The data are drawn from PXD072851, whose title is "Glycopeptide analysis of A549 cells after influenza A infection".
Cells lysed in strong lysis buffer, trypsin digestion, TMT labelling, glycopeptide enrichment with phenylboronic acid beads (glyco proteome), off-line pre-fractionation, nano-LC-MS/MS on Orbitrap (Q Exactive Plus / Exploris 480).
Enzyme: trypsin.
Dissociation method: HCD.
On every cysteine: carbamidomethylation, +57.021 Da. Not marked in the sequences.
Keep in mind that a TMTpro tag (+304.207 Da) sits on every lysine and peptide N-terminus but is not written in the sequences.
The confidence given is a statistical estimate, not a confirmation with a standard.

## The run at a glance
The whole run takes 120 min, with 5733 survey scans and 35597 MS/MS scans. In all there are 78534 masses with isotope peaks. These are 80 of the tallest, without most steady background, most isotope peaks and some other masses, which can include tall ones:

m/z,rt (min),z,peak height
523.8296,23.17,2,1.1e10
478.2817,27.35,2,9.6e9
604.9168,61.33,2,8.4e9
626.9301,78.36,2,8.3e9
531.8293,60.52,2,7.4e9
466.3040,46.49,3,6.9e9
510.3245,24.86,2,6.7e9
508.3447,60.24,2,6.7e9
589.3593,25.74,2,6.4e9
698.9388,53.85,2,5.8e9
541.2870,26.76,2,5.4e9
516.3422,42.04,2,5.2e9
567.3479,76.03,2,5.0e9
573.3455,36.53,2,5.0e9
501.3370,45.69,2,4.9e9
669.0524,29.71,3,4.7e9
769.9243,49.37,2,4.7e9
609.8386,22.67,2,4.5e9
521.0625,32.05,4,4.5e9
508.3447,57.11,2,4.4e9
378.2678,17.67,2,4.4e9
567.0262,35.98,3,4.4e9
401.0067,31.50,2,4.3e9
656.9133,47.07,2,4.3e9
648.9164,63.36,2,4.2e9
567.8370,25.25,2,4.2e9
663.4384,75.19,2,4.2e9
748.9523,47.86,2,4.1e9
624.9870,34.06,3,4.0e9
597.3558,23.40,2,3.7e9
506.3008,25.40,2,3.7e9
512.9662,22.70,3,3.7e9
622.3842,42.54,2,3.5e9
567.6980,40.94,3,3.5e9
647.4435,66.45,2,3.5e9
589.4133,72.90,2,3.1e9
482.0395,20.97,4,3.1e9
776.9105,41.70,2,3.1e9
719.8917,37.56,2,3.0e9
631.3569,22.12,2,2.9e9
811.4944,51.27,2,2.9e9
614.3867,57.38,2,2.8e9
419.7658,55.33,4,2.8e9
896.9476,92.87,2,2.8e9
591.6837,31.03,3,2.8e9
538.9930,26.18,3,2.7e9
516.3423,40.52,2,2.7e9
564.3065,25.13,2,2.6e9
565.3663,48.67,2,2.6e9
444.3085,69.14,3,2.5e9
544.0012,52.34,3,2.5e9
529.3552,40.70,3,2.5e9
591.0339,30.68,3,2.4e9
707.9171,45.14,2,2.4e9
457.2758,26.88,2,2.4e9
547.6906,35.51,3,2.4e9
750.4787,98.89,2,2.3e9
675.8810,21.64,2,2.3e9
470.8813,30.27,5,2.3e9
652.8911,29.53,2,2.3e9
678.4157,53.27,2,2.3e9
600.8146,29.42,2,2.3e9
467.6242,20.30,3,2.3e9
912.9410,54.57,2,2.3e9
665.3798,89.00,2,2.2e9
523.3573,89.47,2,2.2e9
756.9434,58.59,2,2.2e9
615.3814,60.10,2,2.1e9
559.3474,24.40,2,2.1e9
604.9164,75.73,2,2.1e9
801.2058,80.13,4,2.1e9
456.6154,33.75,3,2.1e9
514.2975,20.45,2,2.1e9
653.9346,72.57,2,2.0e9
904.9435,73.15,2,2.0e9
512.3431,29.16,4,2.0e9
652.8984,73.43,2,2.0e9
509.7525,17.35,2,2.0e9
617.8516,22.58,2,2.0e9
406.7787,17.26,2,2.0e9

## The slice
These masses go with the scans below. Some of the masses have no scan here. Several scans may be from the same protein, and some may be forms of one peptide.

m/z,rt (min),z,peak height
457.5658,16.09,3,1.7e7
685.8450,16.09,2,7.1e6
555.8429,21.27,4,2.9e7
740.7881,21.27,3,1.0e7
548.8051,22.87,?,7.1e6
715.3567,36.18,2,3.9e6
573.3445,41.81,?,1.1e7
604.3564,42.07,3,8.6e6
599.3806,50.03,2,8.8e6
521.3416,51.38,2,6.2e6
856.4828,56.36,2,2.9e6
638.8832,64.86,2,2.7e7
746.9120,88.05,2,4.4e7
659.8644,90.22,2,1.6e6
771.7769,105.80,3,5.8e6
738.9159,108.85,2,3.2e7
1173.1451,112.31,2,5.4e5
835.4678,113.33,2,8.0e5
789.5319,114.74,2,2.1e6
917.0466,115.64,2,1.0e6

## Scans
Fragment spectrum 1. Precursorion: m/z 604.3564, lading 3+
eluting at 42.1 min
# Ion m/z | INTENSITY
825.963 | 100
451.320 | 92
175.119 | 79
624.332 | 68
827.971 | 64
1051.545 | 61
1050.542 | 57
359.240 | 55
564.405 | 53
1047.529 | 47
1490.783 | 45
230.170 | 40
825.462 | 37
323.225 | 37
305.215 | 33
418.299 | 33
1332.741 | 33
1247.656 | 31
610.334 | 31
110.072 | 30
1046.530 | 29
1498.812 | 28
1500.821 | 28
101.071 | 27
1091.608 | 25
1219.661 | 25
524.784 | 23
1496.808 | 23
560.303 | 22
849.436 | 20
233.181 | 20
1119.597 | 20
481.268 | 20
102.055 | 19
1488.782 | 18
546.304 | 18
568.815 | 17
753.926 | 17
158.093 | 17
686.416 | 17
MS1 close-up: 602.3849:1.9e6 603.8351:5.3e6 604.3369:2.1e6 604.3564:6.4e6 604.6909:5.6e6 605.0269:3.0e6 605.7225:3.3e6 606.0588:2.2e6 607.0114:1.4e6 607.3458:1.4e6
Assignments:
  451.320 y(1)+ +K
  564.405 y(2)+ +L
  481.268 b(5)++
  524.784 b(6)++ +S
  1119.597 b(7)+ +A
  560.303 b(7)++
  1247.656 b(8)+ +Q
  624.332 b(8)++
  546.304 y(7)-NH3++
  1219.661 y(8)-H2O+
  610.334 y(8)-H2O++
  1332.741 y(9)-H2O+
  686.416 b(3)-NH3+
  1091.608 a(7)+
  101.071 imm Q
  102.055 imm E
  305.215 whole tag
Best match: RLEEESAQLK
Certainty: secure
Competing matches: none in contention

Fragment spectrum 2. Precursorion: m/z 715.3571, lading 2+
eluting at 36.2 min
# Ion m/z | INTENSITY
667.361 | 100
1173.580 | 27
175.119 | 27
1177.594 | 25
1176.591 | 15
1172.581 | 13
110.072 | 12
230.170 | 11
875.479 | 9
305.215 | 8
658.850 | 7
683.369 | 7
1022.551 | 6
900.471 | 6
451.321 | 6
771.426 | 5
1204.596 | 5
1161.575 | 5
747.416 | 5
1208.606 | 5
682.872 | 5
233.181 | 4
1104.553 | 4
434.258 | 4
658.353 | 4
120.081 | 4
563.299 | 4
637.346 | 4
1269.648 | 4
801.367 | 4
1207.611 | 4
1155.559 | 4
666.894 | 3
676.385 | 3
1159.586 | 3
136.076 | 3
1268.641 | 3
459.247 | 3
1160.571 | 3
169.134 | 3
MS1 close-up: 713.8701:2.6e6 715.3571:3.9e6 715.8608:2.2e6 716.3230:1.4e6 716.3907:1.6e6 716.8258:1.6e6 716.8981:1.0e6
Assignments: none made
Best match: unidentified

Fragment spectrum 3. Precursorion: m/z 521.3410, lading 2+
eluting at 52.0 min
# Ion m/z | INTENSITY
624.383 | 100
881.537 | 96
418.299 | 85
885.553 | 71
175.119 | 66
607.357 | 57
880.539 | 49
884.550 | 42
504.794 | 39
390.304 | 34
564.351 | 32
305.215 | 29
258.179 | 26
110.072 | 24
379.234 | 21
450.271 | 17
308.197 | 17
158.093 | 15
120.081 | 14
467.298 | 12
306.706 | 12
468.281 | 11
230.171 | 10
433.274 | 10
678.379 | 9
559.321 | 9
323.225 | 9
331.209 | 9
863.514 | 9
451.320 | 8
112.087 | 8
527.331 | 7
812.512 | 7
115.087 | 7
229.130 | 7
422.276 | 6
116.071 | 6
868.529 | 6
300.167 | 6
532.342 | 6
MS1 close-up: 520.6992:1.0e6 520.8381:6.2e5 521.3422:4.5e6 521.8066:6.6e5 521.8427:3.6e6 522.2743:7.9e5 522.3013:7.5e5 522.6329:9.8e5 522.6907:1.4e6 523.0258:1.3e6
Assignments:
  175.119 y(1)+ +R
  527.331 y(5)+
  624.383 y(6)+ +P
  418.299 b(1)+ +I
  158.093 y(1)-NH3+
  229.130 y(2)-NH3+
  300.167 y(3)-NH3+
  607.357 y(6)-NH3+
  390.304 a(1)+
  308.197 int(PPI)
  379.234 int(PPIA)
  450.271 int(PPIAA)
  112.087 imm R-NH3
  305.215 whole tag
Best match: IPPIAAR
Certainty: favoured
Competing matches: none in contention

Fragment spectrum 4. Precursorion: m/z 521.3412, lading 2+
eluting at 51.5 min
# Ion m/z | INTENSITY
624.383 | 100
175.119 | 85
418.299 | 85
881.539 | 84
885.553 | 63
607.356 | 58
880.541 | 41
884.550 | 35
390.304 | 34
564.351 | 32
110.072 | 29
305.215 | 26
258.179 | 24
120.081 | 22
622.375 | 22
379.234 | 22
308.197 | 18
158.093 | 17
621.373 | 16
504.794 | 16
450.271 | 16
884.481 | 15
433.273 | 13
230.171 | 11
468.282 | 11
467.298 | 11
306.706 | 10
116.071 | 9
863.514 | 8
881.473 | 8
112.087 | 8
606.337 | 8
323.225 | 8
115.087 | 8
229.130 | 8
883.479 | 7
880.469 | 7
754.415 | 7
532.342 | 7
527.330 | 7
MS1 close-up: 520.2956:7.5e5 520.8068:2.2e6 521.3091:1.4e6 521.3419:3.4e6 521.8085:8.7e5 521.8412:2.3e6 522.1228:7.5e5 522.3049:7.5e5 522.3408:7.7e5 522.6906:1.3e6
Assignments:
  175.119 y(1)+ +R
  527.330 y(5)+
  624.383 y(6)+ +P
  418.299 b(1)+ +I
  158.093 y(1)-NH3+
  229.130 y(2)-NH3+
  607.356 y(6)-NH3+
  390.304 a(1)+
  308.197 int(PPI)
  379.234 int(PPIA)
  450.271 int(PPIAA)
  112.087 imm R-NH3
  305.215 whole tag
Best match: IPPIAAR
Certainty: uncertain
Competing matches: none in contention

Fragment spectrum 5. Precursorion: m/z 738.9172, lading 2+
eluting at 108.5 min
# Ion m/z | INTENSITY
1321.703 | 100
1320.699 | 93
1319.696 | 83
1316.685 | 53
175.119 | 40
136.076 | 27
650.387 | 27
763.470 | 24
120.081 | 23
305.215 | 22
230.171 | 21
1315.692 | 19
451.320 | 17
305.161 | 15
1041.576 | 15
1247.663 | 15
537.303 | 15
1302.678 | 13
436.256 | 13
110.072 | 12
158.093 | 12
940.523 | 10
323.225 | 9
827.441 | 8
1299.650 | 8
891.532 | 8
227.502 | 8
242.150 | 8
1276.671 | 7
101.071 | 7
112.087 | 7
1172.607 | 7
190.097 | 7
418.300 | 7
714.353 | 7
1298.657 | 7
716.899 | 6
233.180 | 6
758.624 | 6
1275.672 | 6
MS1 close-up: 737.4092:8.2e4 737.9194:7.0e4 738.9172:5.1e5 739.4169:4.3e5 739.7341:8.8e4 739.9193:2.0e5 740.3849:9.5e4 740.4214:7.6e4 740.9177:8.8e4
Assignments:
  175.119 y(1)+ +R
  714.353 y(5)+
  827.441 y(6)+ +L
  940.523 y(7)+ +I
  1041.576 y(8)+ +T
  436.256 b(1)+ +M
  537.303 b(2)+ +T
  650.387 b(3)+ +I
  763.470 b(4)+ +L
  891.532 b(5)+ +Q
  158.093 y(1)-NH3+
  305.161 y(2)-NH3+
  101.071 imm Q
  112.087 imm R-NH3
  120.081 imm F
  136.076 imm Y
  305.215 whole tag
Best match: MTILQTYFR
Certainty: secure
Competing matches: none in contention

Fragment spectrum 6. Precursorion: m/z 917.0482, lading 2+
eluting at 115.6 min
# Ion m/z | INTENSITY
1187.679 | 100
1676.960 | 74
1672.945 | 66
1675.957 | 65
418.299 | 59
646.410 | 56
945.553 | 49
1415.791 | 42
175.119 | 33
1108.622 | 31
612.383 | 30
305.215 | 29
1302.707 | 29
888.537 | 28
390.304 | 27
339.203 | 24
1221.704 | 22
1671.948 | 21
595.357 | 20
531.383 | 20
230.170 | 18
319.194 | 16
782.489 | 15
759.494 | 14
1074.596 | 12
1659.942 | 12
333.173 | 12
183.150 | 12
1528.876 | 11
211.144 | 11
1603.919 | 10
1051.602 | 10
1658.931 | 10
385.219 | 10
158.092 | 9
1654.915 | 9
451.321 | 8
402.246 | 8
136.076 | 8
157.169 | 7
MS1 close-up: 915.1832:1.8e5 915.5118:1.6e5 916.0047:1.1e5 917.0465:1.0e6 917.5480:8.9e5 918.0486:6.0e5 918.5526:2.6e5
Assignments:
  175.119 y(1)+ +R
  402.246 y(3)+ +QV
  612.383 y(5)+ +PI
  782.489 y(7)+ +GL
  945.553 y(8)+ +Y
  1074.596 y(9)+ +E
  1187.679 y(10)+ +L
  1302.707 y(11)+ +D
  1415.791 y(12)+ +L
  418.299 b(1)+ +L
  531.383 b(2)+ +L
  646.410 b(3)+ +D
  759.494 b(4)+ +L
  888.537 b(5)+ +E
  1051.602 b(6)+ +Y
  1108.622 b(7)+ +G
  1221.704 b(8)+ +L
  158.092 y(1)-NH3+
  385.219 y(3)-NH3+
  595.357 y(5)-NH3+
  390.304 a(1)+
  183.150 int(LP-CO)
  211.144 int(LP)
  339.203 int(PIQ)
  136.076 imm Y
  305.215 whole tag
Best match: LLDLEYGLPIQVR
Certainty: secure
Competing matches: none in contention

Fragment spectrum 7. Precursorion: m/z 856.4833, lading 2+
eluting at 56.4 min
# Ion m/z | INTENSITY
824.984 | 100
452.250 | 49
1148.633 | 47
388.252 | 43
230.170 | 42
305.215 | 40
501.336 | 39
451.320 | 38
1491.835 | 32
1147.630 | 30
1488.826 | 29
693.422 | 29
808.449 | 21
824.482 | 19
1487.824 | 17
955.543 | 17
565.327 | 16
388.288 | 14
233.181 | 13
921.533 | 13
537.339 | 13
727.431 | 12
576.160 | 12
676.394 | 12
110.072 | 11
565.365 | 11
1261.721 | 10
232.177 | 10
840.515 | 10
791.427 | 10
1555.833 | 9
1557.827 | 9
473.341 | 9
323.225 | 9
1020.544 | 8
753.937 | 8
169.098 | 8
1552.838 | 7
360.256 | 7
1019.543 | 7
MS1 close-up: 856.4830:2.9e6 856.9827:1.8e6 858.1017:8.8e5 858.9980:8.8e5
Assignments:
  451.320 y(1)+ +K
  565.365 y(2)+ +N
  693.422 y(3)+ +Q
  808.449 y(4)+ +D
  921.533 y(5)+ +I
  1147.630 y(7)+ +PE
  452.250 b(1)+ +M[Oxidation]
  791.427 b(4)+ +LPE
  1019.543 b(6)+ +ID
  676.394 y(3)-NH3+
  501.336 b(2)-CH4SO+
  727.431 b(4)-CH4SO+
  840.515 b(5)-CH4SO+
  955.543 b(6)-CH4SO+
  537.339 a(2)+
  824.482 prec-CH4SO++
  305.215 whole tag
  1020.544 b(6)+ M+1
Best match: M[Oxidation]LPEIDQNK
Certainty: secure
Competing matches: none in contention

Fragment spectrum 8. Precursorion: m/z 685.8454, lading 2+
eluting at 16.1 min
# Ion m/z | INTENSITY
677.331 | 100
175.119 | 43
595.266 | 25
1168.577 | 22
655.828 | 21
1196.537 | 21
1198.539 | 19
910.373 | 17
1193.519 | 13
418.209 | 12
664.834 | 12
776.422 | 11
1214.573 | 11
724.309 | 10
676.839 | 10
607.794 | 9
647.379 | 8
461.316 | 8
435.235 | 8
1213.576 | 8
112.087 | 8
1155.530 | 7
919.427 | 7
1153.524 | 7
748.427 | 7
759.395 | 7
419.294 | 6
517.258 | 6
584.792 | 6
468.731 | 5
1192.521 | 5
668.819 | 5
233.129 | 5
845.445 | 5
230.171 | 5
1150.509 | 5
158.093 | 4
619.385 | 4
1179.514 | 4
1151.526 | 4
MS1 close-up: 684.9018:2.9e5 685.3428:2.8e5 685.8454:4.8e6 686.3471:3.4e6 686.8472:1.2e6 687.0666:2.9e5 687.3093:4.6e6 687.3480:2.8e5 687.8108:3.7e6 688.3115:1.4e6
Assignments:
  175.119 y(1)+ +R
  435.235 y(3)+ +PY
  595.266 y(4)+ +C
  724.309 y(5)+ +E
  910.373 y(7)+ +GE
  461.316 b(1)+ +R
  647.379 b(3)+ +GE
  776.422 b(4)+ +E
  468.731 b(5)++ +C
  517.258 b(6)++ +P
  158.093 y(1)-NH3+
  418.209 y(3)-NH3+
  759.395 b(4)-NH3+
  919.427 b(5)-NH3+
  619.385 a(3)+
  748.427 a(4)+
  676.839 prec-H2O++
  677.331 prec-NH3++
  112.087 imm R-NH3
Best match: RGEECPYR
Certainty: secure
Competing matches: none in contention

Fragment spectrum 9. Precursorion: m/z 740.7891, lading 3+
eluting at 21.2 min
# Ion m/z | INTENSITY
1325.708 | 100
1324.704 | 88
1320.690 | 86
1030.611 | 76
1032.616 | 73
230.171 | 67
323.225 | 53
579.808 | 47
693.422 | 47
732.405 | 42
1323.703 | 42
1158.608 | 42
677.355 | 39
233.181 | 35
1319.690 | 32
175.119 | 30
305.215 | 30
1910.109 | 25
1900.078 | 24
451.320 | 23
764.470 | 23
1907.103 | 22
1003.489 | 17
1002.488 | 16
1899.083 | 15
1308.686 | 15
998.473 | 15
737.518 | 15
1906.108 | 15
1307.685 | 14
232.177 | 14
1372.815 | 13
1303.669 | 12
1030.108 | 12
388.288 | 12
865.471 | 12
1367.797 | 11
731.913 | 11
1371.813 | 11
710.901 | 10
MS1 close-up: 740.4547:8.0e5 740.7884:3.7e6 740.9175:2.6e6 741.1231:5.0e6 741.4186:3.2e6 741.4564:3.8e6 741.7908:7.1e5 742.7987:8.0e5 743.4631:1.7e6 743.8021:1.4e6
Assignments:
  451.320 y(1)+ +K
  693.422 y(4)+ +GGQ
  865.471 y(6)+ +GD
  737.518 b(1)+ +K
  764.470 b(6)++
  305.215 whole tag
Best match: KKGEGDGGQK
Certainty: probable
Competing matches: none in contention

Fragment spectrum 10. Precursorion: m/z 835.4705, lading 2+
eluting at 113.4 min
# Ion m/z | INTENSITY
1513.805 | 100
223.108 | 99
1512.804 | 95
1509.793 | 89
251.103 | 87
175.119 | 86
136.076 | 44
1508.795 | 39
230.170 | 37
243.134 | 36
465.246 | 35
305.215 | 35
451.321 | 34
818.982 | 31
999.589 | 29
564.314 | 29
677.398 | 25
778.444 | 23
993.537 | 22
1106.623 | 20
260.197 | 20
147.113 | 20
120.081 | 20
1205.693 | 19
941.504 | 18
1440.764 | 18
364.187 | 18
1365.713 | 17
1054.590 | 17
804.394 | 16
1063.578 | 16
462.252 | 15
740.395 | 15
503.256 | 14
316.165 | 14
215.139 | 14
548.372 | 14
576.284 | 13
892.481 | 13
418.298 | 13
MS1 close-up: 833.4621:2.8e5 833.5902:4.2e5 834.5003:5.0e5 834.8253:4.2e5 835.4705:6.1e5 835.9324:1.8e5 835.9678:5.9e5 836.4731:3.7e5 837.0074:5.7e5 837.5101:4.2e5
Assignments:
  175.119 y(1)+ +R
  503.256 y(5)+
  892.481 y(8)+ +YIL
  993.537 y(9)+ +T
  1106.623 y(10)+ +I
  1205.693 y(11)+ +V
  465.246 b(1)+ +C
  564.314 b(2)+ +V
  677.398 b(3)+ +I
  778.444 b(4)+ +T
  941.504 b(5)+ +Y
  1054.590 b(6)+ +I
  136.076 imm Y
  305.215 whole tag
Best match: CVITYILGVGDR
Certainty: secure
Competing matches: none in contention

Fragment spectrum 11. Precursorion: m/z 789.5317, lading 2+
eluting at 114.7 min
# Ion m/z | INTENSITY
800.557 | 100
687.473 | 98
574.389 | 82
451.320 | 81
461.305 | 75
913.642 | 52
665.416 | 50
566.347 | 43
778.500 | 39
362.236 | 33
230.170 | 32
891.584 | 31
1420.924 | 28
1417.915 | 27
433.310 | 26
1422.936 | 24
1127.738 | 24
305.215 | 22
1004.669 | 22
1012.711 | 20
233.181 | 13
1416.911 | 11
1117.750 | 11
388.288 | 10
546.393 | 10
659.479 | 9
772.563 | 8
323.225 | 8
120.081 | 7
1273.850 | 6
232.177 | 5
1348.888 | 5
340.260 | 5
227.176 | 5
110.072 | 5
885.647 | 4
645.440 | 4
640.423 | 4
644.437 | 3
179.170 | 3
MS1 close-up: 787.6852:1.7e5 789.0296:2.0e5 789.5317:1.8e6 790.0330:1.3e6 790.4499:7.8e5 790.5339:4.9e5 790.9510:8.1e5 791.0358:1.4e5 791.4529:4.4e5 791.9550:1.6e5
Assignments:
  451.320 y(1)+ +K
  566.347 y(2)+ +D
  665.416 y(3)+ +V
  778.500 y(4)+ +I
  891.584 y(5)+ +L
  1004.669 y(6)+ +L
  1117.750 y(7)+ +I
  362.236 b(1)+ +G
  461.305 b(2)+ +V
  574.389 b(3)+ +I
  687.473 b(4)+ +L
  800.557 b(5)+ +L
  913.642 b(6)+ +I
  1012.711 b(7)+ +V
  1127.738 b(8)+ +D
  433.310 a(2)+
  546.393 a(3)+
  659.479 a(4)+
  772.563 a(5)+
  885.647 a(6)+
  227.176 int(IL)
  340.260 int(ILL)
  305.215 whole tag
Best match: GVILLIVDK
Certainty: secure
Competing matches: none in contention

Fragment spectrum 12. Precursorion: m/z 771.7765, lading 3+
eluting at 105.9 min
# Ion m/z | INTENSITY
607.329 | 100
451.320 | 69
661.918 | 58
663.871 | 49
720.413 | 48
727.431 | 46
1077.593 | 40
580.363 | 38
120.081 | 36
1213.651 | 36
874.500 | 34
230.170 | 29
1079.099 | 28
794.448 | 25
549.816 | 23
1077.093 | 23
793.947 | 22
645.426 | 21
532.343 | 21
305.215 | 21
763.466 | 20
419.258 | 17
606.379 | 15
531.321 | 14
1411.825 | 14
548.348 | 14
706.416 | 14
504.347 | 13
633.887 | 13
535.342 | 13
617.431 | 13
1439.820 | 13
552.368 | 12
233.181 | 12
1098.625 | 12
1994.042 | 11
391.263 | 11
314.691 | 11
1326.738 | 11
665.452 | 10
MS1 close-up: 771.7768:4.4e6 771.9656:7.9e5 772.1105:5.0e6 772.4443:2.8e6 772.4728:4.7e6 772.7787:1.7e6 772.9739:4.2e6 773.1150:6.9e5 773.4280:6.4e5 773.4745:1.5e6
Assignments:
  451.320 y(1)+ +K
  580.363 y(2)+ +E
  727.431 y(3)+ +F
  874.500 y(4)+ +F
  548.348 b(2)+ +SR
  1098.625 b(7)+
  549.816 b(7)++
  1213.651 b(8)+ +D
  607.329 b(8)++
  1326.738 b(9)+ +L
  663.871 b(9)++
  1439.820 b(10)+ +L
  720.413 b(10)++
  793.947 b(11)++ +F
  531.321 b(2)-NH3+
  314.691 b(3)-NH3++
  1411.825 a(10)+
  120.081 imm F
  305.215 whole tag
  794.448 b(11)++ M+1
Best match: SRPPLQDDLLFFEK
Certainty: secure
Competing matches: none in contention

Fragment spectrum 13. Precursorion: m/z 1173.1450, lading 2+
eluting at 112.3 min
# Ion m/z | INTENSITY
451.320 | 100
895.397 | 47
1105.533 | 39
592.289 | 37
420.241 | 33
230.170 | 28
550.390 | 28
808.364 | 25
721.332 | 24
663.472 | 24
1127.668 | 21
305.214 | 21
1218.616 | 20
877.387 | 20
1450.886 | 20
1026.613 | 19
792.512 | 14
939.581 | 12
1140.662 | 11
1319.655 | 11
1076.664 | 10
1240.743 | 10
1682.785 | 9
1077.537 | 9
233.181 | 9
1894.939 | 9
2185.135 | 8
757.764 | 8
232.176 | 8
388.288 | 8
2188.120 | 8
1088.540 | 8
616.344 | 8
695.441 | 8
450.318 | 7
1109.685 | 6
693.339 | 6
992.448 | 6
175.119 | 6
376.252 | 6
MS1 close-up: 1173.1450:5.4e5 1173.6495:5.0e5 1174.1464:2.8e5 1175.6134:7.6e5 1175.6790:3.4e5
Assignments:
  451.320 y(1)+ +K
  550.390 y(2)+ +V
  663.472 y(3)+ +L
  792.512 y(4)+ +E
  939.581 y(5)+ +F
  1026.613 y(6)+ +S
  1127.668 y(7)+ +T
  1240.743 y(8)+ +L
  1450.886 y(10)+ +PI
  420.241 b(1)+ +D
  592.289 b(3)+ +GD
  721.332 b(4)+ +E
  808.364 b(5)+ +S
  895.397 b(6)+ +S
  992.448 b(7)+ +P
  1105.533 b(8)+ +I
  1218.616 b(9)+ +L
  1319.655 b(10)+ +T
  877.387 b(6)-H2O+
  693.339 a(4)+
  1077.537 a(8)+
  305.214 whole tag
Best match: DGDESSPILTSFELVK
Certainty: secure
Competing matches: none in contention

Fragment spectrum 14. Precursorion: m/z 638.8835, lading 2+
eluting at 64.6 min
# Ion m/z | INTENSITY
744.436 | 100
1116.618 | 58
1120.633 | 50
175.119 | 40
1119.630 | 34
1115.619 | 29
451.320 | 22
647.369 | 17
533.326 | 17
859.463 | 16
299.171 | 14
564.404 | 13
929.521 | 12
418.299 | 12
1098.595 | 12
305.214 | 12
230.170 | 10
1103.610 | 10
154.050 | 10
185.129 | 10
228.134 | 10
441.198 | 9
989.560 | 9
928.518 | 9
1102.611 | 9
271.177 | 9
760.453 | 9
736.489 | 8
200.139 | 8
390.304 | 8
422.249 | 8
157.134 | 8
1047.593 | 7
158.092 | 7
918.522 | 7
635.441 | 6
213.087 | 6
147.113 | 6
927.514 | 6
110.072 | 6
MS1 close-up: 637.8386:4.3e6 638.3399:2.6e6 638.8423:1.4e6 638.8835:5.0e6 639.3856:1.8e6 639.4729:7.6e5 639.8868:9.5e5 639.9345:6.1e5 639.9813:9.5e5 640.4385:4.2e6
Assignments:
  175.119 y(1)+ +R
  744.436 y(8)+
  859.463 y(9)+ +D
  418.299 b(1)+ +I
  533.326 b(2)+ +D
  647.369 b(4)+ +GG
  760.453 b(5)+ +I
  918.522 b(7)+ +TG
  989.560 b(8)+ +A
  158.092 y(1)-NH3+
  271.177 y(2)-NH3+
  390.304 a(1)+
  228.134 int(GGI)
  305.214 whole tag
Best match: IDGGITGALR
Certainty: secure
Competing matches: none in contention

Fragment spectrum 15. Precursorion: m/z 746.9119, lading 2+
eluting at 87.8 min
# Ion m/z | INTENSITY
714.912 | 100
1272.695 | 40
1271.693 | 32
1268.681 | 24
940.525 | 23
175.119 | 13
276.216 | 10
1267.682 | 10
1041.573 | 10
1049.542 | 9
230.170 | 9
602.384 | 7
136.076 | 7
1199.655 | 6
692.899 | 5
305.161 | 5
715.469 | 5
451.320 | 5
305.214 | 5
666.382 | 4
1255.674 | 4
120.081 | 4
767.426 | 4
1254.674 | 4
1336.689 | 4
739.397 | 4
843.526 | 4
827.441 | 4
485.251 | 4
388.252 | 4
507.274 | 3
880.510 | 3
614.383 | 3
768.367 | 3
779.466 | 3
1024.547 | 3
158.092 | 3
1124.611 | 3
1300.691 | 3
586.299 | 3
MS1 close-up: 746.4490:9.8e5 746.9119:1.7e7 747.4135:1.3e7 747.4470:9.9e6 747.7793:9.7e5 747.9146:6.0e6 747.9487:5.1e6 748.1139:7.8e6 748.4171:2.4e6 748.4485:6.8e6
Compared with scan 5, this peptide measures about 15.99 Da heavier. The peaks in common include scan 5's y(1)+, y(6)+, y(7)+ and y(8)+. Moved by the same mass: that scan's b(3)+ to 666.382, b(4)+ to 779.466.
Assignments:
  175.119 y(1)+ +R
  485.251 y(3)+ +YF
  586.299 y(4)+ +T
  827.441 y(6)+ +LQ
  940.525 y(7)+ +I
  1041.573 y(8)+ +T
  666.382 b(3)+ +M[Oxidation]TI
  779.466 b(4)+ +L
  158.092 y(1)-NH3+
  305.161 y(2)-NH3+
  1024.547 y(8)-NH3+
  602.384 b(3)-CH4SO+
  715.469 b(4)-CH4SO+
  843.526 b(5)-CH4SO+
  1300.691 b(8)-H2O+
  714.912 prec-CH4SO++
  120.081 imm F
  136.076 imm Y
  305.214 whole tag
Best match: M[Oxidation]TILQTYFR
Certainty: secure
Competing matches: none in contention

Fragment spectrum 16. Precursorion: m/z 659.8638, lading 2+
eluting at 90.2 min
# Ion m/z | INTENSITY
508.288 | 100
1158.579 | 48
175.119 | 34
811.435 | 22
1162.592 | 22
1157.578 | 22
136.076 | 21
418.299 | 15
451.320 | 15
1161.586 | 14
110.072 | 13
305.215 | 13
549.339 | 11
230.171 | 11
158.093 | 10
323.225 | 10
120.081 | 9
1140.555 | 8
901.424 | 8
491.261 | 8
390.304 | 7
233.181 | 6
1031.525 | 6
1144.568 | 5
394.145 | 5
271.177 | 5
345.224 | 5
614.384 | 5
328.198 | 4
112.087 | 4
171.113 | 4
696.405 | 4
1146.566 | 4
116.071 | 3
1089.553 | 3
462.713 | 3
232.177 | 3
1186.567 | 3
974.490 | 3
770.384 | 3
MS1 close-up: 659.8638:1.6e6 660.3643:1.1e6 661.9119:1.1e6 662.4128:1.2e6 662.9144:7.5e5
Assignments:
  175.119 y(1)+ +R
  345.224 y(3)+ +GL
  508.288 y(4)+ +Y
  770.384 y(6)+ +FD
  901.424 y(7)+ +M
  418.299 b(1)+ +I
  549.339 b(2)+ +M
  696.405 b(3)+ +F
  811.435 b(4)+ +D
  974.490 b(5)+ +Y
  1031.525 b(6)+ +G
  158.093 y(1)-NH3+
  271.177 y(2)-NH3+
  328.198 y(3)-NH3+
  491.261 y(4)-NH3+
  390.304 a(1)+
  171.113 int(GL)
  394.145 int(MFD)
  112.087 imm R-NH3
  120.081 imm F
  136.076 imm Y
  305.215 whole tag
Best match: IMFDYGLR
Certainty: secure
Competing matches: none in contention

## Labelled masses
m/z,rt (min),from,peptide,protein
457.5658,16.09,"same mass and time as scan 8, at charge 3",RGEECPYR,RBM22
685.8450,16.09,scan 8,RGEECPYR,RBM22
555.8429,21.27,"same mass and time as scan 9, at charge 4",KKGEGDGGQK,CHD3
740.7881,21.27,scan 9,KKGEGDGGQK,CHD3
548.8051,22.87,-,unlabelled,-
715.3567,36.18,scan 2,unlabelled,-
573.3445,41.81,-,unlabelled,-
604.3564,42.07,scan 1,RLEEESAQLK,RABGAP1
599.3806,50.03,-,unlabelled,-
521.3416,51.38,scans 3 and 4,IPPIAAR (uncertain),"CHD3, if the peptide is right"
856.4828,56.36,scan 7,M[Oxidation]LPEIDQNK,EIF4G2
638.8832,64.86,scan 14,IDGGITGALR,CHD3
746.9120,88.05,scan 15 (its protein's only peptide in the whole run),M[Oxidation]TILQTYFR,ATP6V1G1 (rests on one peptide)
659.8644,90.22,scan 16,IMFDYGLR,RABGAP1
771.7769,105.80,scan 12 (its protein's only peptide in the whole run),SRPPLQDDLLFFEK,MTFR1 (rests on one peptide)
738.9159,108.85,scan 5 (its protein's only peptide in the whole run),MTILQTYFR,ATP6V1G1 (rests on one peptide)
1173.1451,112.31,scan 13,DGDESSPILTSFELVK,PIK3C3
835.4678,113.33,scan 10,CVITYILGVGDR,PIK3C3
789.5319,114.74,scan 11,GVILLIVDK,EIF4G2
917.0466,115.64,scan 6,LLDLEYGLPIQVR,RBM22

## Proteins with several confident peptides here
- Scans 1 and 16: 2 peptides of Rab GTPase-activating protein 1 (RABGAP1, Q9Y3P9). These scans cover residues 674-681 and 904-913 of its 1069 residues.
- Scans 6 and 8: 2 peptides of Pre-mRNA-splicing factor RBM22 (RBM22, Q9NW64). These scans cover residues 85-97 and 175-182 of its 420 residues.
- Scans 7 and 11: 2 peptides of Eukaryotic translation initiation factor 4 gamma 2 (EIF4G2, P78344). These scans cover residues 113-121 and 704-712 of its 907 residues.
- Scans 9 and 14: 2 peptides of Chromodomain-helicase-DNA-binding protein 3 (CHD3, Q12873). These scans cover residues 119-128 and 1106-1115 of its 2000 residues. Scans 3 and 4 may belong here too.
- Scans 10 and 13: 2 peptides of Phosphatidylinositol 3-kinase catalytic subunit type 3 (PIK3C3, Q8NEB9). These scans cover residues 239-254 and 733-744 of its 887 residues.